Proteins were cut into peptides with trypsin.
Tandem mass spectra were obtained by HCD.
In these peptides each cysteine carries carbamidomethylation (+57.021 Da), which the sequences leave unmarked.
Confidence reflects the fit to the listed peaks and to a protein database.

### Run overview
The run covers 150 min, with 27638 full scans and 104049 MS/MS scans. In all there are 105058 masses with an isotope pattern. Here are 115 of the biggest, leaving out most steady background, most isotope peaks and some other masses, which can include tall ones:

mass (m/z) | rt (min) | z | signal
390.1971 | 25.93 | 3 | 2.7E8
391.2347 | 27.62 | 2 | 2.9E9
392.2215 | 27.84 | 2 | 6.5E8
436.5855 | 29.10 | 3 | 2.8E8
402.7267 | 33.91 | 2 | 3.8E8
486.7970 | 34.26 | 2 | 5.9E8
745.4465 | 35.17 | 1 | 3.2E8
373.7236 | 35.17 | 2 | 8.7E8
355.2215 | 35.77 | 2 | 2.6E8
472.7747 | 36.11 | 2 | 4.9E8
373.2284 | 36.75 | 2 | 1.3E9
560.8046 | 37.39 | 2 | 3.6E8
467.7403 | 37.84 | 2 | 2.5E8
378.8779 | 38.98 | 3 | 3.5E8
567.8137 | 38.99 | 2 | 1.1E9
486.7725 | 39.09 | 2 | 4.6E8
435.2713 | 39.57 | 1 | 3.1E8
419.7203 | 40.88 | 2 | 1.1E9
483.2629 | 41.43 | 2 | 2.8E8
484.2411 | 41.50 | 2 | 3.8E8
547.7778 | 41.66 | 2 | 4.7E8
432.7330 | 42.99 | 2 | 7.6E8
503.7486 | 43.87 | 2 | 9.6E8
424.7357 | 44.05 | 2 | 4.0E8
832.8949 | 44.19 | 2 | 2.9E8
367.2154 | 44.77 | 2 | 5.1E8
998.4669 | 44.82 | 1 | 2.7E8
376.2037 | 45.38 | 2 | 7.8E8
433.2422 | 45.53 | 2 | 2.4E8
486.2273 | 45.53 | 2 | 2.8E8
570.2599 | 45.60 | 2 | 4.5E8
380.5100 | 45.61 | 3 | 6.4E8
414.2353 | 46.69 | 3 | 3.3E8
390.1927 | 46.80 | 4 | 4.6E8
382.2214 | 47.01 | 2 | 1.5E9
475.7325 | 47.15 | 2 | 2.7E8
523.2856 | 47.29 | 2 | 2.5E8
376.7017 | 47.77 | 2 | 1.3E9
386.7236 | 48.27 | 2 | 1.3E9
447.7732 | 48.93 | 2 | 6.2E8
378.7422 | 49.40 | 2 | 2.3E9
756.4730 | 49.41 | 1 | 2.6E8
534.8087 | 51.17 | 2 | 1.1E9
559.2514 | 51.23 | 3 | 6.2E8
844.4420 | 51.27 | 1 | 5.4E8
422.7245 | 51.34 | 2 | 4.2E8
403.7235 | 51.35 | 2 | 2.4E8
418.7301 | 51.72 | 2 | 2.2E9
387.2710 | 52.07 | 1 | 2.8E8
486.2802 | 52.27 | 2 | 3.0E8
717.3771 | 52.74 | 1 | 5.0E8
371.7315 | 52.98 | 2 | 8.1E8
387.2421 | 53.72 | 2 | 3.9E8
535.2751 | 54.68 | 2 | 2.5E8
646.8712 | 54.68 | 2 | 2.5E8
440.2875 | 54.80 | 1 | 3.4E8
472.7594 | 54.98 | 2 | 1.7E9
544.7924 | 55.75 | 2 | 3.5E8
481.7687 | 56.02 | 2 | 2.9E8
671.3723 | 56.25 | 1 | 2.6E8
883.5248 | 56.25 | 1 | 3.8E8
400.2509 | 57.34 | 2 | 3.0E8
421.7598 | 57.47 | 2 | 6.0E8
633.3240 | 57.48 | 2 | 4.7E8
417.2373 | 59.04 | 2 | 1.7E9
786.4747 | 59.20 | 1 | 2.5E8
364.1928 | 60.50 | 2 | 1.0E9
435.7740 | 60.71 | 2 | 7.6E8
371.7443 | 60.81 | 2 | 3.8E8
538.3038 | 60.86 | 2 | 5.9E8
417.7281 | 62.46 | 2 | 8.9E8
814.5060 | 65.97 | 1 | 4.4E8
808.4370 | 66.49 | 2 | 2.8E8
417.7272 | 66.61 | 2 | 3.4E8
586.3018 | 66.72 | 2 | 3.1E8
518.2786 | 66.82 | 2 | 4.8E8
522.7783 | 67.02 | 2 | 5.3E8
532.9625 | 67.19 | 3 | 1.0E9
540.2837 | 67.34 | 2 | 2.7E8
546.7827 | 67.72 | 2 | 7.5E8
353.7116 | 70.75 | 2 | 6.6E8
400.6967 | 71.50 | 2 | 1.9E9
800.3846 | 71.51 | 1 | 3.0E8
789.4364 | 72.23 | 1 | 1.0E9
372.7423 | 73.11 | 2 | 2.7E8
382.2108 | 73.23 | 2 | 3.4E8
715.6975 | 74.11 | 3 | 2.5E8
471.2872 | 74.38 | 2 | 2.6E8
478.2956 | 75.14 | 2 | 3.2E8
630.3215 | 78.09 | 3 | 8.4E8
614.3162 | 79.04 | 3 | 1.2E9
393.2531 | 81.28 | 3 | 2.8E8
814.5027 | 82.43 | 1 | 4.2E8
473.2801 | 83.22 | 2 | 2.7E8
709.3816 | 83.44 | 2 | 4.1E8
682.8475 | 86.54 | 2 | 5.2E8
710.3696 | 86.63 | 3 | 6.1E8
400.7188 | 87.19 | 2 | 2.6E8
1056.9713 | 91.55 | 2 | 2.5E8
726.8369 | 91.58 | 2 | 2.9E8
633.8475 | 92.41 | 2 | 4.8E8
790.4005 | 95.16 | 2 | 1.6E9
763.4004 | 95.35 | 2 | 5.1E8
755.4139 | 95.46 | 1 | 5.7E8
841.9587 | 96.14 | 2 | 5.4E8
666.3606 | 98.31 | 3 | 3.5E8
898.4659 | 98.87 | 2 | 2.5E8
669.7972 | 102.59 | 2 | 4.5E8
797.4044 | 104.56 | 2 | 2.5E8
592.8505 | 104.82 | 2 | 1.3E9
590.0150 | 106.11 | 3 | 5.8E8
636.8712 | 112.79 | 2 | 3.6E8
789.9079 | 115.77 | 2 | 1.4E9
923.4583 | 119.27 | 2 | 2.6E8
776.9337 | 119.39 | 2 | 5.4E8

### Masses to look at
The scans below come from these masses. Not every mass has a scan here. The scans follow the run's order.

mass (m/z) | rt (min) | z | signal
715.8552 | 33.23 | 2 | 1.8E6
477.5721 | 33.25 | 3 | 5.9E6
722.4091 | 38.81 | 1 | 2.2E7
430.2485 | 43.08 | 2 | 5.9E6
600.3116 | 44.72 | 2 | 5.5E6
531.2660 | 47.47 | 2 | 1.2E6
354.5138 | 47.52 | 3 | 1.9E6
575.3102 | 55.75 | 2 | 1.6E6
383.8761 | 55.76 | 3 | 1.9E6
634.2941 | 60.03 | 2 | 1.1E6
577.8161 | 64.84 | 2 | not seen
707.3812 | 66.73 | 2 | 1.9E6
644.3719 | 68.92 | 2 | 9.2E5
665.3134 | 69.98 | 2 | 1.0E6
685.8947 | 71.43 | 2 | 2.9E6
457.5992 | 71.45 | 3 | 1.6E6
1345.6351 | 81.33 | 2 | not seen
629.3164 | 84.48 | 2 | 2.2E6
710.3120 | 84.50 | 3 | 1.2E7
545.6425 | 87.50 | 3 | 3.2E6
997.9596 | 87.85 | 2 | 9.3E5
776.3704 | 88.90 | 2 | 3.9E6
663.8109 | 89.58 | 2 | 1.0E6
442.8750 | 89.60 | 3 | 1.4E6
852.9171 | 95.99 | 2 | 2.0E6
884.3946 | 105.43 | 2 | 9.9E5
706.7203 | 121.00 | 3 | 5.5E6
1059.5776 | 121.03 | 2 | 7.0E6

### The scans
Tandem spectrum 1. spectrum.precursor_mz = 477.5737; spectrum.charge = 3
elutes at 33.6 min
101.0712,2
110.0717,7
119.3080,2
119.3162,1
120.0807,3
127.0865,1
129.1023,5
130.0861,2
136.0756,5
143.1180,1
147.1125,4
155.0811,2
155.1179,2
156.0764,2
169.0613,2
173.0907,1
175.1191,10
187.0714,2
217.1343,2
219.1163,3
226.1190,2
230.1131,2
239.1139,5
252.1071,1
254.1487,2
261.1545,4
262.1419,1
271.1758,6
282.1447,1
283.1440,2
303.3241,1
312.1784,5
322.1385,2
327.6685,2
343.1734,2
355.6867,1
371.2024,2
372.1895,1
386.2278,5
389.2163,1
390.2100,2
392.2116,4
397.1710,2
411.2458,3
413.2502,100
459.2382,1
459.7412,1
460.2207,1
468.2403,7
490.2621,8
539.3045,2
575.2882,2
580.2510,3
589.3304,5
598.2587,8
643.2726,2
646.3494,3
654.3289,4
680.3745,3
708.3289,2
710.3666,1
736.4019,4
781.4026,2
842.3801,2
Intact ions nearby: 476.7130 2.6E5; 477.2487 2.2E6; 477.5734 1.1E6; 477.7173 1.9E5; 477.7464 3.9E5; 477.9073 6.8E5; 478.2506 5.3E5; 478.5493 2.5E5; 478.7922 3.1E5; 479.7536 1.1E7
Fragment matches: [(101.0712, "immonium Q"), (110.0717, "immonium H"), (120.0807, "immonium F"), (129.1023, "y1-H2O"), (130.0861, "y1-NH3"), (147.1125, "y1"), (239.1139, "b2"), (261.1545, "y2"), (371.2024, "y3-H2O"), (372.1895, "y3-NH3"), (389.2163, "y3"), (490.2621, "y4"), (580.2510, "b6-H2O"), (589.3304, "y5"), (598.2587, "b6"), (736.4019, "y6"), (842.3801, "b8")]
Sequences that fit:
1. THNSTGPFVTQNK (99%)

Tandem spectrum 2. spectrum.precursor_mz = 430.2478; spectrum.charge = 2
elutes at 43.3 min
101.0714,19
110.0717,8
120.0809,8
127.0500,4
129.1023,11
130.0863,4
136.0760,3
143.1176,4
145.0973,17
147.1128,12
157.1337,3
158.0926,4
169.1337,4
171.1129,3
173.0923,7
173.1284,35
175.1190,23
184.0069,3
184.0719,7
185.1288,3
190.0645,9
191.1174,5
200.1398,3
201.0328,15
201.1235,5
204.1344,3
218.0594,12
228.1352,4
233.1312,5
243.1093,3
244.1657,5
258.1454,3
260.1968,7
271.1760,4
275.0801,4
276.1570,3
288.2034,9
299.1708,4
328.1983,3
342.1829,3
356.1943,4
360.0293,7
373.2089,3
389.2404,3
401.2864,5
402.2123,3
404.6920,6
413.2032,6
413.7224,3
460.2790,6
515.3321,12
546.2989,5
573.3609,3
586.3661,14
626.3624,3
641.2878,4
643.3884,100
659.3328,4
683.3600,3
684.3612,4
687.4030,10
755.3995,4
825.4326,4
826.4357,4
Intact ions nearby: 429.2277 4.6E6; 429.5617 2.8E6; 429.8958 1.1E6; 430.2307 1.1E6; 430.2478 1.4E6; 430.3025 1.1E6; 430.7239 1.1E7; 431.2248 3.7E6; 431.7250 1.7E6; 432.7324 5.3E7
Fragment matches: [(129.1023, "y1-H2O"), (130.0863, "y1-NH3"), (145.0973, "a2"), (147.1128, "y1"), (173.0923, "b2"), (258.1454, "y2-H2O"), (276.1570, "y2"), (389.2404, "y3"), (460.2790, "y4"), (573.3609, "y5"), (687.4030, "y6")]
Sequences that fit:
1. TANIALEK (90%)

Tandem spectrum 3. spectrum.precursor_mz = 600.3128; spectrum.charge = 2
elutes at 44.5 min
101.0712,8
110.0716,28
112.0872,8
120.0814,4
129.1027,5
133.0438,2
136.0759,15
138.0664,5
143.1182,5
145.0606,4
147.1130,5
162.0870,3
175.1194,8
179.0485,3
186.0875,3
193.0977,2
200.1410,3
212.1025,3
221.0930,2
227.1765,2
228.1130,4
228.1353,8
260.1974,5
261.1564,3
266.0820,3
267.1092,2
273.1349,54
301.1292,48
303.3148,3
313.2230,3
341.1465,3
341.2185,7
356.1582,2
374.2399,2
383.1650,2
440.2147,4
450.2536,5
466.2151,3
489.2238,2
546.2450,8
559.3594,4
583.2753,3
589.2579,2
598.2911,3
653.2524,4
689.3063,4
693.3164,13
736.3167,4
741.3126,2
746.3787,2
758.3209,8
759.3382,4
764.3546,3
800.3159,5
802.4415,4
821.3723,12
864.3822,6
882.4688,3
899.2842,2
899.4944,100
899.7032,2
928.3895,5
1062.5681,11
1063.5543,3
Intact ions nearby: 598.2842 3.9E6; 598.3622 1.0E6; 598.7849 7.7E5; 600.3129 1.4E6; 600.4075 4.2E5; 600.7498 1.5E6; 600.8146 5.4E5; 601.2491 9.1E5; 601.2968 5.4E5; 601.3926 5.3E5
Fragment matches: [(110.0716, "immonium H"), (112.0872, "immonium R-NH3"), (136.0759, "immonium Y"), (175.1194, "y1"), (212.1025, "int PN"), (273.1349, "a2"), (301.1292, "b2"), (341.1465, "int PNE"), (440.2147, "int PNEV"), (450.2536, "y8 2+"), (559.3594, "y5"), (802.4415, "y7"), (882.4688, "y8-NH3"), (899.4944, "y8"), (1062.5681, "y9")]
Sequences that fit:
1. HYPNEVIATR (98%)

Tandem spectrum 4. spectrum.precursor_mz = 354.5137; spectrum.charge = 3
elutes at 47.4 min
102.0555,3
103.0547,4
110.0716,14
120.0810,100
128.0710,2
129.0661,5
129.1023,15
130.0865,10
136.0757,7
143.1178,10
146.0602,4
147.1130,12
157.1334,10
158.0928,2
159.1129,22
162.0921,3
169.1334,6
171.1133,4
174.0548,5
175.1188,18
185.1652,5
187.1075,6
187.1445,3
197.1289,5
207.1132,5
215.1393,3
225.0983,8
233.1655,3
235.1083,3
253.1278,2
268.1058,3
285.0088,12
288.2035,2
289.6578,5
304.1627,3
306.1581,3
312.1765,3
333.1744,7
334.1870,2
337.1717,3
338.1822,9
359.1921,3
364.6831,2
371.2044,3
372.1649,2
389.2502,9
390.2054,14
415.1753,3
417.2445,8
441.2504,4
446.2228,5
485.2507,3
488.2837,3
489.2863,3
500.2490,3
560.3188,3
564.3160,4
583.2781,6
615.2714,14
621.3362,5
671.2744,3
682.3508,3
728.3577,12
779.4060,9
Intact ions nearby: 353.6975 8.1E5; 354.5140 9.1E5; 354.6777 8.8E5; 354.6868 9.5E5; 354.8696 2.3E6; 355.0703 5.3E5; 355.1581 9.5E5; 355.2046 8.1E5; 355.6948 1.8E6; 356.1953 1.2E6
Fragment matches: [(102.0555, "immonium E"), (110.0716, "immonium H"), (120.0810, "immonium F"), (129.1023, "y1-H2O"), (130.0865, "y1-NH3"), (147.1130, "y1"), (207.1132, "a2"), (235.1083, "b2"), (364.6831, "y6 2+"), (371.2044, "y3"), (500.2490, "y4"), (615.2714, "y5"), (728.3577, "y6")]
Sequences that fit:
1. FSVIDESHK (99%)

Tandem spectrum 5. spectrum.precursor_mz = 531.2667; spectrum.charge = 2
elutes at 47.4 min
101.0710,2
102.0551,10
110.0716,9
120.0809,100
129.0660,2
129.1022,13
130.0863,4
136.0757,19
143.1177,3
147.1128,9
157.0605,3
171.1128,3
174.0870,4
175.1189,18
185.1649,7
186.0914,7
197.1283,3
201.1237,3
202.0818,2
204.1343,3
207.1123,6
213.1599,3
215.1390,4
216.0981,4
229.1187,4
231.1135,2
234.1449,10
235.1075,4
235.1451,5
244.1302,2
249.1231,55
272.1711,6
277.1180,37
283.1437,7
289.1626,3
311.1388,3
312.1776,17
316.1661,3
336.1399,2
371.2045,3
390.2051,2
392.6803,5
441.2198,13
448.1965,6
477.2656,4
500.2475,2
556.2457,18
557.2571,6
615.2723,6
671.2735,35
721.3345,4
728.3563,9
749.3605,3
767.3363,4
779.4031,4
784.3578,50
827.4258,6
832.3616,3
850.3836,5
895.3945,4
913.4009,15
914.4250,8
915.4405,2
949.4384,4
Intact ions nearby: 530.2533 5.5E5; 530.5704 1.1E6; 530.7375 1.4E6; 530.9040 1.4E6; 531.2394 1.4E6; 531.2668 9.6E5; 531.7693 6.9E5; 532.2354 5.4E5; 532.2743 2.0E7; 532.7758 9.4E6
Same neutral mass as scan 4, at another charge and at about the same time. Shared peaks include scan 4's b2, y1, y3, y4, y5 and y6.
Fragment matches: [(102.0551, "immonium E"), (110.0716, "immonium H"), (120.0809, "immonium F"), (129.1022, "y1-H2O"), (130.0863, "y1-NH3"), (147.1128, "y1"), (207.1123, "a2"), (235.1075, "b2"), (316.1661, "b3-H2O"), (371.2045, "y3"), (500.2475, "y4"), (615.2723, "y5"), (728.3563, "y6"), (827.4258, "y7")]
Sequences that fit:
1. FSVIDESHK (98%)

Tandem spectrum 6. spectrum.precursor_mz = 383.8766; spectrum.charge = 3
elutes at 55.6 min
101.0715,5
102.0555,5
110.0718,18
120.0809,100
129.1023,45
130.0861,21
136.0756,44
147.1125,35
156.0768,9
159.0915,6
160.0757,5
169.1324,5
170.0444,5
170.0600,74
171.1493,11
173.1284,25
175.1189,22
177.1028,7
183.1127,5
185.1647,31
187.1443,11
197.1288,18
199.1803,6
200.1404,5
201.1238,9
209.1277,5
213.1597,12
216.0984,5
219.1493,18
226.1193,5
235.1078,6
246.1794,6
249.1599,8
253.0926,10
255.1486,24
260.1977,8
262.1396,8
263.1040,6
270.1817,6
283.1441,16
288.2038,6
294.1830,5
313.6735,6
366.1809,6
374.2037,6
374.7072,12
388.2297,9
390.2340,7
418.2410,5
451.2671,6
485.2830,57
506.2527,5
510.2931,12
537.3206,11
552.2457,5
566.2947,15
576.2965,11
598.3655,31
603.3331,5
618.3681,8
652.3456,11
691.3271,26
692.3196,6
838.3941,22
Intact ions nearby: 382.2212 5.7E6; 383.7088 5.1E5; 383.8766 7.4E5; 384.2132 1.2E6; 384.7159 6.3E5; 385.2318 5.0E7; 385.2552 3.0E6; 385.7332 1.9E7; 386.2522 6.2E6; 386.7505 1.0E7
Fragment matches: [(120.0809, "immonium F"), (129.1023, "y1-H2O"), (130.0861, "y1-NH3"), (147.1125, "y1"), (185.1647, "a2"), (213.1597, "b2"), (262.1396, "y2"), (390.2340, "y3"), (576.2965, "y5"), (691.3271, "y6"), (838.3941, "y7")]
Sequences that fit:
1. LVVFDADKDK (99%)

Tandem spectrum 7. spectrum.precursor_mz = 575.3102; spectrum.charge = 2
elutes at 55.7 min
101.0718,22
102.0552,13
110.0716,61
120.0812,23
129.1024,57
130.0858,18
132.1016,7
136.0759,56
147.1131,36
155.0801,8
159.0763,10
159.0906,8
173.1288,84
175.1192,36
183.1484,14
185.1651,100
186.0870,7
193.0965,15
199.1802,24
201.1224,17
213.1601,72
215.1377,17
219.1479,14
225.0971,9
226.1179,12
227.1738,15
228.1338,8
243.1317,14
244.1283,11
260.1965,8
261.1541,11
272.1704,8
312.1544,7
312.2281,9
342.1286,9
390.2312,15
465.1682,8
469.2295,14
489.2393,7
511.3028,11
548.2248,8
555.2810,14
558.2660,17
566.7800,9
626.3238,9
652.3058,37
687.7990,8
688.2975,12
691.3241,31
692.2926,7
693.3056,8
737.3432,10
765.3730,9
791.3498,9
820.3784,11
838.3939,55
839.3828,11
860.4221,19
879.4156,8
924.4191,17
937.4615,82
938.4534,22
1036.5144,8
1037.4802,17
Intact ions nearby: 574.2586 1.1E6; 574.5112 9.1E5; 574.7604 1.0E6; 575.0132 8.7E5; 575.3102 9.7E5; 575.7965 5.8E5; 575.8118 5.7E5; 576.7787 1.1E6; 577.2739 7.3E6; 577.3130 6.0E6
The same neutral mass as scan 6, in a different charge state and at about the same time. The peaks in common include that scan's b2, y1, y3, y6 and y7.
Fragment matches: [(120.0812, "immonium F"), (129.1024, "y1-H2O"), (130.0858, "y1-NH3"), (147.1131, "y1"), (185.1651, "a2"), (213.1601, "b2"), (244.1283, "y2-H2O"), (312.2281, "b3"), (390.2312, "y3"), (469.2295, "y8 2+"), (691.3241, "y6"), (820.3784, "y7-H2O"), (838.3939, "y7"), (937.4615, "y8"), (1036.5144, "y9")]
Sequences that fit:
1. LVVFDADKDK (99%)

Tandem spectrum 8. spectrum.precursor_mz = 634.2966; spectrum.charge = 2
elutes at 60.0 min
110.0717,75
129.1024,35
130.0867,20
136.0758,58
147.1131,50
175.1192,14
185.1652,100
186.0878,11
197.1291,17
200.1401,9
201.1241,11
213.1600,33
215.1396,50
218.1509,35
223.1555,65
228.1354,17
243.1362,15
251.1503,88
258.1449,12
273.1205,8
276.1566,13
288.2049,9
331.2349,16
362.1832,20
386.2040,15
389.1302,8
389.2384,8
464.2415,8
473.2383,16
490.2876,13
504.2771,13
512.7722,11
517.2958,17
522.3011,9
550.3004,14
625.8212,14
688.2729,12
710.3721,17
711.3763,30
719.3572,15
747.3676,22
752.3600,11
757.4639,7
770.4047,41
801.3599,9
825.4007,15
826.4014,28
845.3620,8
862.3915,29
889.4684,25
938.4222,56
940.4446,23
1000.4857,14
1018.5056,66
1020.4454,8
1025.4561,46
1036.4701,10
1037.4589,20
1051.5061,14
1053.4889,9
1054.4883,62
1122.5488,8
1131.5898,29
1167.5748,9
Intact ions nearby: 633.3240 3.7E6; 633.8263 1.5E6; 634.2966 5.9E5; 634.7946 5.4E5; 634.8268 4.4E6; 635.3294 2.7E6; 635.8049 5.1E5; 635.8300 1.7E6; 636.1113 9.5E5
Fragment matches: [(136.0758, "immonium Y"), (175.1192, "y1"), (215.1396, "a2"), (243.1362, "b2"), (288.2049, "y2"), (504.2771, "y4"), (747.3676, "y6"), (845.3620, "y7-NH3"), (862.3915, "y7"), (1025.4561, "y8")]
Sequences that fit:
1. EIYDNESELR (90%)

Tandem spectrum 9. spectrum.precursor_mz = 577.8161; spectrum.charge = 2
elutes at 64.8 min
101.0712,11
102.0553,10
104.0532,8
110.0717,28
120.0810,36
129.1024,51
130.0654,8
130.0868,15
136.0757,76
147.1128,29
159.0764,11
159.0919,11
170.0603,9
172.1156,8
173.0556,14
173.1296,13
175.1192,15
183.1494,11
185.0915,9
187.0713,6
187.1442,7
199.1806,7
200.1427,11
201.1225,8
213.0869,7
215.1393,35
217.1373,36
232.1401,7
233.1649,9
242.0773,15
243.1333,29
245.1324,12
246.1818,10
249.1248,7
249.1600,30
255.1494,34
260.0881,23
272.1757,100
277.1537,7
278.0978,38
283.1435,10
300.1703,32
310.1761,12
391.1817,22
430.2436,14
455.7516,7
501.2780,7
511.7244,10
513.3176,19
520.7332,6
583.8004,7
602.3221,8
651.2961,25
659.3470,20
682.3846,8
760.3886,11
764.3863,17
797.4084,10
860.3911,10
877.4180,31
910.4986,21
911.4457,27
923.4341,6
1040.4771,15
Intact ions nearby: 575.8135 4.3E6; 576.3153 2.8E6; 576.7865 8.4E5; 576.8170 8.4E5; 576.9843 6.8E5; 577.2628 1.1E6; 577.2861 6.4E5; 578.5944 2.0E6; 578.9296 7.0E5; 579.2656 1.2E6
Fragment matches: [(102.0553, "immonium E"), (104.0532, "immonium M"), (110.0717, "immonium H"), (129.1024, "y1-H2O"), (130.0868, "y1-NH3"), (147.1128, "y1"), (217.1373, "a2"), (245.1324, "b2"), (246.1818, "y2"), (455.7516, "y8 2+"), (682.3846, "y6"), (797.4084, "y7"), (910.4986, "y8")]
Sequences that fit:
1. MILDHEGLVK (80%)

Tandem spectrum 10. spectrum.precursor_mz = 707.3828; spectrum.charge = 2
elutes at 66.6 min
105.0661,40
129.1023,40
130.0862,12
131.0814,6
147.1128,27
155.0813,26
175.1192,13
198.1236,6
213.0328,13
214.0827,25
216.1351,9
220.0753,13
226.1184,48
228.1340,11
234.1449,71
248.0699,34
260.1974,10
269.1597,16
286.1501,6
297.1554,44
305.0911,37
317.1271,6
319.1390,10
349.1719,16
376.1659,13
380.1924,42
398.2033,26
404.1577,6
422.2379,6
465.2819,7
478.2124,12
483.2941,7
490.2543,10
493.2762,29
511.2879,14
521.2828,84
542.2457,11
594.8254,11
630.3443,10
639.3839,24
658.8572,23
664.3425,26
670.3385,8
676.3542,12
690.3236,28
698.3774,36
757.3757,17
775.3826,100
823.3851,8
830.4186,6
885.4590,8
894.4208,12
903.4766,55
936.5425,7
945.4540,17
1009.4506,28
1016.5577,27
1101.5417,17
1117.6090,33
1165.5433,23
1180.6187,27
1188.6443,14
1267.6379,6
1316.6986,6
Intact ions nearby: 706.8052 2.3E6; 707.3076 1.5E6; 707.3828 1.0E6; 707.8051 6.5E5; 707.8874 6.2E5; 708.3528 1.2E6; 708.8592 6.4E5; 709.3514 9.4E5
Fragment matches: [(129.1023, "y1-H2O"), (130.0862, "y1-NH3"), (147.1128, "y1"), (155.0813, "b2"), (198.1236, "a3"), (216.1351, "y2-H2O"), (226.1184, "b3"), (234.1449, "y2"), (269.1597, "a4"), (297.1554, "b4"), (349.1719, "y3"), (380.1924, "b5-H2O"), (398.2033, "b5"), (478.2124, "y4"), (483.2941, "a6"), (493.2762, "b6-H2O"), (511.2879, "b6"), (542.2457, "int PTVED"), (594.8254, "y11 2+"), (630.3443, "y12 2+"), (639.3839, "b7"), (658.8572, "y13 2+"), (698.3774, "parent-H2O 2+"), (757.3757, "y7-H2O"), (775.3826, "y7"), (885.4590, "y8-H2O"), (903.4766, "y8"), (936.5425, "b10"), (1016.5577, "y9"), (1117.6090, "y10"), (1180.6187, "b12"), (1188.6443, "y11"), (1316.6986, "y13")]
Sequences that fit:
1. PGAATIKPTVEDSK (99%)

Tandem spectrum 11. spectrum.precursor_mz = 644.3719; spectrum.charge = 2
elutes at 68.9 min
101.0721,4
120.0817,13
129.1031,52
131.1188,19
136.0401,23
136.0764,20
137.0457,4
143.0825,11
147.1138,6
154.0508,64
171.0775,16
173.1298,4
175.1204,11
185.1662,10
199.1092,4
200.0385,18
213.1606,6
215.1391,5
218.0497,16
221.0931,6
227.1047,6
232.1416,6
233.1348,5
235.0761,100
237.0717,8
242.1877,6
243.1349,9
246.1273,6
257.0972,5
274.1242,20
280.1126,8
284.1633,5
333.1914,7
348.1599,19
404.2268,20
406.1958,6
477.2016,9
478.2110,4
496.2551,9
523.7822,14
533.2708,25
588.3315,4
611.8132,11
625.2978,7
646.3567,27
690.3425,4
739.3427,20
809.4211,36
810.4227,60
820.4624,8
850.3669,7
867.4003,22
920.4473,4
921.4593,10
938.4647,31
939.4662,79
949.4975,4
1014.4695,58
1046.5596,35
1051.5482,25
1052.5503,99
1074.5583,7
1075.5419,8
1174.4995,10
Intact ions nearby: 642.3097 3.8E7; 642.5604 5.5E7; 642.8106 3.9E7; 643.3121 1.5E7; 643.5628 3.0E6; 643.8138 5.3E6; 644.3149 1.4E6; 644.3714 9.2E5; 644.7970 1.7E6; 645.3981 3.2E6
Fragment matches: [(120.0817, "immonium F"), (129.1031, "y1-H2O"), (147.1138, "y1"), (242.1877, "b2"), (523.7822, "y9 2+"), (820.4624, "y7"), (949.4975, "y8"), (1046.5596, "y9")]
Sequences that fit:
1. IKPEFAENVLK (60%)

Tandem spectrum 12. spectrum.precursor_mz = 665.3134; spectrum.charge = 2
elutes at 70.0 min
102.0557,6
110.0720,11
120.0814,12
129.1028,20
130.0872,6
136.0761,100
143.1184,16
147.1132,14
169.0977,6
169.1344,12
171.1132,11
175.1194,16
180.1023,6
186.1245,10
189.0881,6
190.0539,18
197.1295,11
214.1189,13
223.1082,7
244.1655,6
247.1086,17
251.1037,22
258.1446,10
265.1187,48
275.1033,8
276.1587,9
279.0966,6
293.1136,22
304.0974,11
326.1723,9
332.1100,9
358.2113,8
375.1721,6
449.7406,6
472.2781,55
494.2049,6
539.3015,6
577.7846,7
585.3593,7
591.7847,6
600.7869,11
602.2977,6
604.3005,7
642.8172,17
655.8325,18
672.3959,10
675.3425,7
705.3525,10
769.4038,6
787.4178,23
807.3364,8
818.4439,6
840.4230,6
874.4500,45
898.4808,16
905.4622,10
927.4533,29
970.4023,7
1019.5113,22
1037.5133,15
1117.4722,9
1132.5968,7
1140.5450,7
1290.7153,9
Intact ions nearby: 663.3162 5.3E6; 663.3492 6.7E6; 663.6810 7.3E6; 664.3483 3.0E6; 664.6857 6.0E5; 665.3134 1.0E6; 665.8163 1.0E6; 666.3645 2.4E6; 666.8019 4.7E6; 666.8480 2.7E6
Fragment matches: [(102.0557, "a1"), (129.1028, "y1-H2O"), (130.0872, "y1-NH3"), (136.0761, "immonium Y"), (147.1132, "y1"), (169.1344, "int PV-CO"), (197.1295, "int PV"), (223.1082, "int YS-CO"), (251.1037, "int YS"), (258.1446, "y2-H2O"), (265.1187, "a2"), (275.1033, "b2-H2O"), (276.1587, "y2"), (293.1136, "b2"), (326.1723, "int PVE"), (472.2781, "y4"), (585.3593, "y5"), (591.7847, "y10-H2O 2+"), (600.7869, "y10 2+"), (672.3959, "y6"), (769.4038, "y7-H2O"), (787.4178, "y7"), (874.4500, "y8"), (1019.5113, "y9-H2O"), (1037.5133, "y9")]
Sequences that fit:
1. EYYSN(deam)SLPVEK (99%)

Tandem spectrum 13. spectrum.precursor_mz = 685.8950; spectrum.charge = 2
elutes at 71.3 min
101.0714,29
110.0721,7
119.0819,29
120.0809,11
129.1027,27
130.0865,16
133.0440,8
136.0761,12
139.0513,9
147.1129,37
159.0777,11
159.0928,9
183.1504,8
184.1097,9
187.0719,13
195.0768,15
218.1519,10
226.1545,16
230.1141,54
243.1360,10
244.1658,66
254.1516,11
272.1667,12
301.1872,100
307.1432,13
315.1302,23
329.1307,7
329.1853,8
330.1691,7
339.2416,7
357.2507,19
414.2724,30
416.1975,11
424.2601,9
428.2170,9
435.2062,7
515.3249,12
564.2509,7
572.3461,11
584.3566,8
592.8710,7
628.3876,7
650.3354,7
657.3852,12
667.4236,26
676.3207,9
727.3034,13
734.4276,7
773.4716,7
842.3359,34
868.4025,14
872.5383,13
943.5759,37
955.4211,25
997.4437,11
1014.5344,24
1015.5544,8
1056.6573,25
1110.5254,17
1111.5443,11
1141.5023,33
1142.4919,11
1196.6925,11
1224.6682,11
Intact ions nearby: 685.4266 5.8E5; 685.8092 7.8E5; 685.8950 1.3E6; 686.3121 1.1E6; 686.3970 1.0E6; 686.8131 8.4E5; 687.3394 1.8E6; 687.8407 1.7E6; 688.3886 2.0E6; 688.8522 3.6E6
Fragment matches: [(101.0714, "immonium Q"), (129.1027, "y1-H2O"), (130.0865, "y1-NH3"), (136.0761, "immonium Y"), (147.1129, "y1"), (159.0777, "a2"), (187.0719, "b2"), (315.1302, "b3"), (339.2416, "y3-H2O"), (357.2507, "y3"), (428.2170, "b4"), (584.3566, "y10-NH3 2+"), (592.8710, "y10 2+"), (628.3876, "y11 2+"), (773.4716, "y6"), (872.5383, "y7"), (943.5759, "y8"), (1014.5344, "b9"), (1056.6573, "y9"), (1224.6682, "b11")]
Sequences that fit:
1. DAQLAVRPYPLK (99%)

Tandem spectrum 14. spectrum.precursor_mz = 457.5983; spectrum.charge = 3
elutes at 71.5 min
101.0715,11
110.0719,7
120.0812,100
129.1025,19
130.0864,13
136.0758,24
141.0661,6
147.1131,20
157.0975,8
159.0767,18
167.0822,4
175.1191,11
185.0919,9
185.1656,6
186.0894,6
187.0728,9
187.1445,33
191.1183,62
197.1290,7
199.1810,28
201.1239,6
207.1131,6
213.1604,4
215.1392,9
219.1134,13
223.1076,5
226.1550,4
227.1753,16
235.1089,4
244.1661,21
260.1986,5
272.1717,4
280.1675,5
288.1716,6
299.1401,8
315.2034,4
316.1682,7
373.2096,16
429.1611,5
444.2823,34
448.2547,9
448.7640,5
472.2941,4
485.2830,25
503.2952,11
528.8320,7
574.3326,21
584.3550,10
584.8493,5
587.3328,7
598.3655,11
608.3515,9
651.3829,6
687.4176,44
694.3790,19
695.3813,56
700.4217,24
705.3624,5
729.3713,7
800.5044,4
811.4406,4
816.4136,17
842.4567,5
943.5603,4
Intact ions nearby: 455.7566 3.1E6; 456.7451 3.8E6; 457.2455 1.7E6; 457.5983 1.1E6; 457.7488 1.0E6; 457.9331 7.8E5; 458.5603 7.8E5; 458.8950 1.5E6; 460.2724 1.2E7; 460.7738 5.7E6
Same neutral mass as scan 13, in a different charge state and at about the same time. Recurring here: that scan's b2, y1 and y8.
Fragment matches: [(101.0715, "immonium Q"), (129.1025, "y1-H2O"), (130.0864, "y1-NH3"), (136.0758, "immonium Y"), (147.1131, "y1"), (159.0767, "a2"), (187.0728, "b2"), (260.1986, "y2"), (472.2941, "y8 2+"), (503.2952, "y4-NH3"), (528.8320, "y9 2+"), (584.3550, "y10-NH3 2+"), (943.5603, "y8")]
Sequences that fit:
1. DAQLAVRPYPLK (90%)

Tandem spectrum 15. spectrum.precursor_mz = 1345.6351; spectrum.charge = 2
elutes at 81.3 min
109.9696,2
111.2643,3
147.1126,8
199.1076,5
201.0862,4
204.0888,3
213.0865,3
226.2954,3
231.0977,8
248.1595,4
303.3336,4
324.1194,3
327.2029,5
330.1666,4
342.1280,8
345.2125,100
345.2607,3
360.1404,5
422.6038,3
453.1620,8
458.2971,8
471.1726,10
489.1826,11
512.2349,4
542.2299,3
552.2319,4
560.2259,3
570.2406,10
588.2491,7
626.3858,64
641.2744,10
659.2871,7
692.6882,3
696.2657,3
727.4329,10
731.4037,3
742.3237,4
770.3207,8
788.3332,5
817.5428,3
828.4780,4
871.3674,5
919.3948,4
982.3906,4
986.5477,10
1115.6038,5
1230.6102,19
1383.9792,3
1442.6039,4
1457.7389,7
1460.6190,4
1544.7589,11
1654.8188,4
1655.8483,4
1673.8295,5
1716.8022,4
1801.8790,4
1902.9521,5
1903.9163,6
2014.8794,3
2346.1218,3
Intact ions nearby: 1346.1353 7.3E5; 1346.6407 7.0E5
Fragment matches: [(147.1126, "y1"), (199.1076, "int TP"), (201.0862, "int AE"), (231.0977, "a2"), (248.1595, "y2"), (327.2029, "y3-H2O"), (330.1666, "int TEV"), (342.1280, "b3-H2O"), (345.2125, "y3"), (360.1404, "b3"), (458.2971, "y4"), (471.1726, "b4-H2O"), (489.1826, "b4"), (570.2406, "b5-H2O"), (588.2491, "b5"), (626.3858, "y6"), (641.2744, "b6-H2O"), (659.2871, "b6"), (727.4329, "y7"), (770.3207, "b7-H2O"), (788.3332, "b7"), (828.4780, "y8"), (871.3674, "b8-H2O"), (986.5477, "y10"), (1115.6038, "y11"), (1230.6102, "y12"), (1457.7389, "y14"), (1460.6190, "b13"), (1544.7589, "y15"), (1654.8188, "y16-H2O"), (1801.8790, "y17")]
Sequences that fit:
1. EETEVAETEQSNIDESATTPAIPTK (98%)

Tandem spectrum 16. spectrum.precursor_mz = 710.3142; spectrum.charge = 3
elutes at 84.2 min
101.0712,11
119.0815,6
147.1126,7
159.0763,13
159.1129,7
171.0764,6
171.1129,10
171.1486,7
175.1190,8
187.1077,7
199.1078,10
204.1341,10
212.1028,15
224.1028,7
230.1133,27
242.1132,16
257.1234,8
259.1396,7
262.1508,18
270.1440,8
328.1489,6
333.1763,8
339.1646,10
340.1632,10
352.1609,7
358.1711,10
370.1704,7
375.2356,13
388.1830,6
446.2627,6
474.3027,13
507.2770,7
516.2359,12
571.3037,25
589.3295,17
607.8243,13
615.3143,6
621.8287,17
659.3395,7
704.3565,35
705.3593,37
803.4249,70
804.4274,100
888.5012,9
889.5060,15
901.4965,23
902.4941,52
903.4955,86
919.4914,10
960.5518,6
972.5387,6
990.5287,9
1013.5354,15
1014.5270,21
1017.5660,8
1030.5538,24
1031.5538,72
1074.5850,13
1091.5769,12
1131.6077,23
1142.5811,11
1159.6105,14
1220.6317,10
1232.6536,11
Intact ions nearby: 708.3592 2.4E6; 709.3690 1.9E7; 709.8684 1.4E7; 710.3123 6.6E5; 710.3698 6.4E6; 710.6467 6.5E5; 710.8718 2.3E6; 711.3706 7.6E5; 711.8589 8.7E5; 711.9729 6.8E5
Fragment matches: none made
Sequences that fit: unidentified
Some peaks fit a peptide that may have been co-isolated: ASTQQVVDDVLSR, charge 2, m/z 709.37; its peaks: b2 159.0763, y1 175.1190, y2 262.1508, y3 375.2356, b4 388.1830, y4 474.3027, y5 589.3295, b6 615.3143, y6 704.3565, y7 803.4249, y8 902.4941, y9 1030.5538

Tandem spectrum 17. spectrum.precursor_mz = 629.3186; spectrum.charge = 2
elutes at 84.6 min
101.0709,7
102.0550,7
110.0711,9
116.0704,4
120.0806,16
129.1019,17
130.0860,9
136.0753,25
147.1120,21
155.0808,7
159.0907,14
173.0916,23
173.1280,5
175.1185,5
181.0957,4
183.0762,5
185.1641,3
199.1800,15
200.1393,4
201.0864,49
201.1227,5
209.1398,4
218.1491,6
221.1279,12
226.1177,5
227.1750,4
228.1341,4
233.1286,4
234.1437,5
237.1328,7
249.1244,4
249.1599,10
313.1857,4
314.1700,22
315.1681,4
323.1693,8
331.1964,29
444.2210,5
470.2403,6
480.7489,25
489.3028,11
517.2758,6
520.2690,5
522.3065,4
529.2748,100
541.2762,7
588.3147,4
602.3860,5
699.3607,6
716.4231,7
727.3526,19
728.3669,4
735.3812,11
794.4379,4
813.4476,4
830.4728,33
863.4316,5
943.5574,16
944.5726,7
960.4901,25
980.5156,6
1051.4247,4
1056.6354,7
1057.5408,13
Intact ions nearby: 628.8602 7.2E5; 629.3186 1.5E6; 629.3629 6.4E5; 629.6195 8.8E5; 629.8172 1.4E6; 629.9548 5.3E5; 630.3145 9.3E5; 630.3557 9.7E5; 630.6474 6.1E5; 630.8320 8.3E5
Fragment matches: [(101.0709, "immonium Q"), (102.0550, "a1"), (120.0806, "immonium F"), (129.1019, "y1-H2O"), (130.0860, "y1-NH3"), (147.1120, "y1"), (159.0907, "immonium W"), (173.0916, "a2"), (183.0762, "b2-H2O"), (201.0864, "b2"), (226.1177, "int PQ"), (234.1437, "y2"), (313.1857, "y3-H2O"), (314.1700, "y3-NH3"), (323.1693, "int PPQ"), (331.1964, "y3"), (444.2210, "int PQFA"), (470.2403, "int PPQF"), (480.7489, "y8 2+"), (517.2758, "y4"), (520.2690, "y9-H2O 2+"), (529.2748, "y9 2+"), (541.2762, "int PPQFA"), (588.3147, "y5"), (727.3526, "int PPQFAW"), (735.3812, "y6"), (863.4316, "y7"), (960.4901, "y8"), (1057.5408, "y9")]
Sequences that fit:
1. EAPPQFAWPSK (99%)

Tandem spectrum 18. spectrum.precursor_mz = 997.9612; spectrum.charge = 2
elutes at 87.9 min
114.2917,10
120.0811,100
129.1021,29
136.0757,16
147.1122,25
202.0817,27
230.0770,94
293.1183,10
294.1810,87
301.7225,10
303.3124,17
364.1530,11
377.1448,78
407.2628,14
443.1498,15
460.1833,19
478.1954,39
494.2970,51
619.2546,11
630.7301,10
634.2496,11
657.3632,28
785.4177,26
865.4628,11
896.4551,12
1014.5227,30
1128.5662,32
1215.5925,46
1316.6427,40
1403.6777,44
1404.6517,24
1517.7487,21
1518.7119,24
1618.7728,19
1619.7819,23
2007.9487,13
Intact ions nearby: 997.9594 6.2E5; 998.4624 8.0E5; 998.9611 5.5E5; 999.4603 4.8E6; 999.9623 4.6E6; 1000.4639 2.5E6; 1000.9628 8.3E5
Fragment matches: [(120.0811, "immonium F"), (129.1021, "y1-H2O"), (136.0757, "immonium Y"), (147.1122, "y1"), (202.0817, "a2"), (230.0770, "b2"), (294.1810, "y2"), (377.1448, "b3"), (407.2628, "y3"), (460.1833, "b4-H2O"), (478.1954, "b4"), (494.2970, "y4"), (657.3632, "y5"), (785.4177, "y6"), (896.4551, "y7-NH3"), (1014.5227, "y8"), (1128.5662, "y9"), (1215.5925, "y10"), (1316.6427, "y11"), (1403.6777, "y12"), (1618.7728, "y14"), (1619.7819, "y14 13C")]
Sequences that fit:
1. NDFTNSTSNTQQYSIFK (99%)

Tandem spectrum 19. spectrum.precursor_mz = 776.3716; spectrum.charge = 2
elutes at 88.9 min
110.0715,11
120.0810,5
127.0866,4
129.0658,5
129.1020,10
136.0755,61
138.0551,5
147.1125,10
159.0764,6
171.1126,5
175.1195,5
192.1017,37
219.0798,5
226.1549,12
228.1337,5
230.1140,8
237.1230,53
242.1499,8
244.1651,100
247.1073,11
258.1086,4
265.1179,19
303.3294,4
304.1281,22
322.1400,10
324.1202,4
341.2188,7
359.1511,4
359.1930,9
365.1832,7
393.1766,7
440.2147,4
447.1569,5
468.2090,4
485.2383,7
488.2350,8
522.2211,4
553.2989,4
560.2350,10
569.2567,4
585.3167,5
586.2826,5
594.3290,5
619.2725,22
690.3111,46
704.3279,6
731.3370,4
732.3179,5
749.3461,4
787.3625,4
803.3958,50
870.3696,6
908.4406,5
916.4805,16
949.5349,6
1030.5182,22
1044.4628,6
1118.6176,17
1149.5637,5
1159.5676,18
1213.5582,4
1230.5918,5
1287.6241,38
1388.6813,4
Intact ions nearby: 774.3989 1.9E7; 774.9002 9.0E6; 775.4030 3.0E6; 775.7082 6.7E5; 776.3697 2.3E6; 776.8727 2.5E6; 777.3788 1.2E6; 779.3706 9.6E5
Fragment matches: [(129.0658, "int GA"), (129.1020, "y1-H2O"), (136.0755, "immonium Y"), (147.1125, "y1"), (159.0764, "int TG"), (226.1549, "y2-H2O"), (228.1337, "int NL"), (230.1140, "int TGA"), (237.1230, "a2"), (244.1651, "y2"), (247.1073, "b2-H2O"), (258.1086, "int GAE"), (265.1179, "b2"), (304.1281, "b3-H2O"), (322.1400, "b3"), (341.2188, "int NLL"), (359.1930, "y3"), (365.1832, "a4"), (393.1766, "b4"), (447.1569, "int AMED"), (488.2350, "y4"), (522.2211, "b5"), (619.2725, "y5"), (690.3111, "y6"), (731.3370, "b7-H2O"), (732.3179, "b7-NH3"), (749.3461, "b7"), (803.3958, "y7"), (916.4805, "y8"), (1030.5182, "y9"), (1159.5676, "y10"), (1230.5918, "y11"), (1287.6241, "y12"), (1388.6813, "y13")]
Sequences that fit:
1. YTGAENLLAMEDPK (99%)

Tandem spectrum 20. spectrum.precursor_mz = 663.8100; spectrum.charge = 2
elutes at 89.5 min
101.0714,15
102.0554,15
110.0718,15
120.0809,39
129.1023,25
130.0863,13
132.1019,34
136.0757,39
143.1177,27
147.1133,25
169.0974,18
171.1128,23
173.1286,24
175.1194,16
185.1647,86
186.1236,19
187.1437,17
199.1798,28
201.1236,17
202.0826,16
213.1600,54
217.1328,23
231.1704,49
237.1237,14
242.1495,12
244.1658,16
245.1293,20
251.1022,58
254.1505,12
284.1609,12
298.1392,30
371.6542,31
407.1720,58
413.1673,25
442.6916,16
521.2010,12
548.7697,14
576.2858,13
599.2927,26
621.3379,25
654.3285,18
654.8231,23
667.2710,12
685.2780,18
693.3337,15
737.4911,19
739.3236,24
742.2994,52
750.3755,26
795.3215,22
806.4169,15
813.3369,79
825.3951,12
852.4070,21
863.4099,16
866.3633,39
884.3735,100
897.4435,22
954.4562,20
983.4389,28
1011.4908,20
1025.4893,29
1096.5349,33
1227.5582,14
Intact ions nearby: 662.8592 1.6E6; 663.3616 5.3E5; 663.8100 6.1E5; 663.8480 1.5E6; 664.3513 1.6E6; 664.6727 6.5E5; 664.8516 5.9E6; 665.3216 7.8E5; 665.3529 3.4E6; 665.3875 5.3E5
Fragment matches: [(101.0714, "immonium Q"), (110.0718, "immonium H"), (120.0809, "immonium F"), (129.1023, "y1-H2O"), (130.0863, "y1-NH3"), (136.0757, "immonium Y"), (147.1133, "y1"), (251.1022, "a2"), (521.2010, "b4"), (693.3337, "y5"), (806.4169, "y6")]
Sequences that fit:
1. DYNQLFDHFK (90%)

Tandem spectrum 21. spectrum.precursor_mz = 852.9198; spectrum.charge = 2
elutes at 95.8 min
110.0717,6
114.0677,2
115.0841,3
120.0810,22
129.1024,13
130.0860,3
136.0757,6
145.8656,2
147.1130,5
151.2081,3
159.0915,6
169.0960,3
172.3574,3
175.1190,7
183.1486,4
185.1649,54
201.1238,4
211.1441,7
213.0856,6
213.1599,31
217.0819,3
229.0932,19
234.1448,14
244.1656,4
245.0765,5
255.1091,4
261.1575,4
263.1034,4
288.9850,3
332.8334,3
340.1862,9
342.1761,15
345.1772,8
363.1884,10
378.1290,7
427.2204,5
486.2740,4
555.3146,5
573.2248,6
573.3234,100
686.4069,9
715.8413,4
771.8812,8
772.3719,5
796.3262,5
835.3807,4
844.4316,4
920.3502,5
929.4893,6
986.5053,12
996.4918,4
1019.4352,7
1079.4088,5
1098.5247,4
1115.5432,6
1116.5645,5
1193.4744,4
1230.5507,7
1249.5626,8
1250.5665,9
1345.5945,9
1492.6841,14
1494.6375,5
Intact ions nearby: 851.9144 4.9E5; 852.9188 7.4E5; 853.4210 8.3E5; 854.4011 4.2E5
Fragment matches: [(120.0810, "immonium F"), (129.1024, "y1-H2O"), (130.0860, "y1-NH3"), (147.1130, "y1"), (183.1486, "int IP-CO"), (185.1649, "a2"), (211.1441, "int IP"), (213.1599, "b2"), (217.0819, "int ES"), (234.1448, "y2"), (245.0765, "int DE"), (261.1575, "int IF"), (263.1034, "int FD"), (340.1862, "int EIP"), (345.1772, "y3-H2O"), (363.1884, "y3"), (378.1290, "int FDD"), (427.2204, "int PLES"), (555.3146, "y5-H2O"), (573.3234, "y5"), (686.4069, "y6"), (929.4893, "y8"), (986.5053, "y9"), (1019.4352, "b9"), (1098.5247, "y10-NH3"), (1115.5432, "y10"), (1345.5945, "y12"), (1492.6841, "y13")]
Sequences that fit:
1. VIFDDEGNEIPLESK (99%)

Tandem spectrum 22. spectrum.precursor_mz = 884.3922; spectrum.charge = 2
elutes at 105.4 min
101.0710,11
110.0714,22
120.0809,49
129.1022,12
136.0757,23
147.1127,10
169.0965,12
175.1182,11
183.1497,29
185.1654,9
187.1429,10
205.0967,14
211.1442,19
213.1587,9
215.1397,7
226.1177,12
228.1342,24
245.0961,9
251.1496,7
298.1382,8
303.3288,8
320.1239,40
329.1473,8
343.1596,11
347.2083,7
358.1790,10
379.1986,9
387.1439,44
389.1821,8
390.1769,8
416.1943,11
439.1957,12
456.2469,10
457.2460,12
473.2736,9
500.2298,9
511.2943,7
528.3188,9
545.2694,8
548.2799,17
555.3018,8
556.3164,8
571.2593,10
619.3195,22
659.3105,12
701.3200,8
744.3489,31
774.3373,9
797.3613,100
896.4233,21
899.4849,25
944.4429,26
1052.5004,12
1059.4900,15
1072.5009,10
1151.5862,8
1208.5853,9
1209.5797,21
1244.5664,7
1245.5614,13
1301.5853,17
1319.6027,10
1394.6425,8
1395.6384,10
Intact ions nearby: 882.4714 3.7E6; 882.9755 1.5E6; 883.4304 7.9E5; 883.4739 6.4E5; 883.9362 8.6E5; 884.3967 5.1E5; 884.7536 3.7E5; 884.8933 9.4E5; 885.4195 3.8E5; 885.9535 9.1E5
Fragment matches: [(101.0710, "immonium Q"), (110.0714, "immonium H"), (120.0809, "immonium F"), (136.0757, "immonium Y"), (205.0967, "b2"), (298.1382, "int PEA"), (320.1239, "b3"), (387.1439, "y3"), (390.1769, "int FGGQ"), (500.2298, "y4"), (548.2799, "int PEALH"), (571.2593, "y5"), (619.3195, "int PEALHA"), (797.3613, "y7"), (896.4233, "y8"), (1059.4900, "y9"), (1244.5664, "y11"), (1301.5853, "y12")]
Sequences that fit:
1. FGDFGGQYVPEALHAC (99%)

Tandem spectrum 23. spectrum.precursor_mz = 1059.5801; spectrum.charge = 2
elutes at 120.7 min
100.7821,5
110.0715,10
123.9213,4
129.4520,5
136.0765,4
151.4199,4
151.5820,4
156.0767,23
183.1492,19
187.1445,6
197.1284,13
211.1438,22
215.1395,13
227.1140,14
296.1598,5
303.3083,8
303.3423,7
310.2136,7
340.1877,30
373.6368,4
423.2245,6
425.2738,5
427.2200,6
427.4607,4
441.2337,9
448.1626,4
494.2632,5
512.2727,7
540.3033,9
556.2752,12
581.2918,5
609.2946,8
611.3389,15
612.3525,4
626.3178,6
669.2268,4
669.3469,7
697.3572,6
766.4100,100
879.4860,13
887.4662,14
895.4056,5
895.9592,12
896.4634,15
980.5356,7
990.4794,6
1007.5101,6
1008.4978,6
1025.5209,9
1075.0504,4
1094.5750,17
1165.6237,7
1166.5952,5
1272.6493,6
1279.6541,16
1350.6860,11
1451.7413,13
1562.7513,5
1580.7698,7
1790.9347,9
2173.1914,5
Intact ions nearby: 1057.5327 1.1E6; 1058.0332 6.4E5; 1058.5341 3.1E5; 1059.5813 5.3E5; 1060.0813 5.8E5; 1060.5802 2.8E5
Fragment matches: [(110.0715, "immonium H"), (156.0767, "y1"), (183.1492, "int IP-CO"), (187.1445, "a2"), (197.1284, "b2-H2O"), (211.1438, "int IP"), (215.1395, "b2"), (227.1140, "y2"), (310.2136, "b3-H2O"), (340.1877, "int PIE"), (425.2738, "b4"), (427.2200, "int PLSE"), (441.2337, "int PIET"), (512.2727, "int PIETA"), (540.3033, "int PLSEL"), (556.2752, "y5"), (611.3389, "int PLSELA"), (669.3469, "y6"), (766.4100, "y7"), (879.4860, "y8"), (887.4662, "y17-NH3 2+"), (895.9592, "y17 2+"), (896.4634, "y17 2+ 13C"), (980.5356, "y9"), (1094.5750, "y10"), (1165.6237, "y11"), (1279.6541, "y12"), (1350.6860, "y13"), (1451.7413, "y14"), (1562.7513, "y15-H2O"), (1580.7698, "y15"), (1790.9347, "y17")]
Sequences that fit:
1. ITIPIETANANTIPLSELAH (99%)

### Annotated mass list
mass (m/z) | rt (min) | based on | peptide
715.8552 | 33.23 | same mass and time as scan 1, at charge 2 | THNSTGPFVTQNK
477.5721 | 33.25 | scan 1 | THNSTGPFVTQNK
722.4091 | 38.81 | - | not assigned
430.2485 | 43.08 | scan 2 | TANIALEK
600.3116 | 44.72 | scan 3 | HYPNEVIATR
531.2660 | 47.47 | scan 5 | FSVIDESHK
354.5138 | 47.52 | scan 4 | FSVIDESHK
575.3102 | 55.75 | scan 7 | LVVFDADKDK
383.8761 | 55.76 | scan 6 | LVVFDADKDK
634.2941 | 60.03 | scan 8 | EIYDNESELR
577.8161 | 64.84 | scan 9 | MILDHEGLVK (uncertain)
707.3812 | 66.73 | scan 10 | PGAATIKPTVEDSK
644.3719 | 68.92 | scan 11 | IKPEFAENVLK (uncertain)
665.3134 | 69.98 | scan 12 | EYYSN(deam)SLPVEK
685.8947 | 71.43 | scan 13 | DAQLAVRPYPLK
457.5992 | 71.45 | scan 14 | DAQLAVRPYPLK
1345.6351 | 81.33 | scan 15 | EETEVAETEQSNIDESATTPAIPTK
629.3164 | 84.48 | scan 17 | EAPPQFAWPSK
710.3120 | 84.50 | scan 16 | not assigned
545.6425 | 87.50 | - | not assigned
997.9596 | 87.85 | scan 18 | NDFTNSTSNTQQYSIFK
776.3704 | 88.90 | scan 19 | YTGAENLLAMEDPK
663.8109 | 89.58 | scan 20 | DYNQLFDHFK
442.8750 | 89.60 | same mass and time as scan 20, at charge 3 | DYNQLFDHFK
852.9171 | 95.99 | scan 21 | VIFDDEGNEIPLESK
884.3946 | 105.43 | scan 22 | FGDFGGQYVPEALHAC
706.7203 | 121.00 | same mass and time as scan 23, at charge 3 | ITIPIETANANTIPLSELAH
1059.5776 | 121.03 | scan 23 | ITIPIETANANTIPLSELAH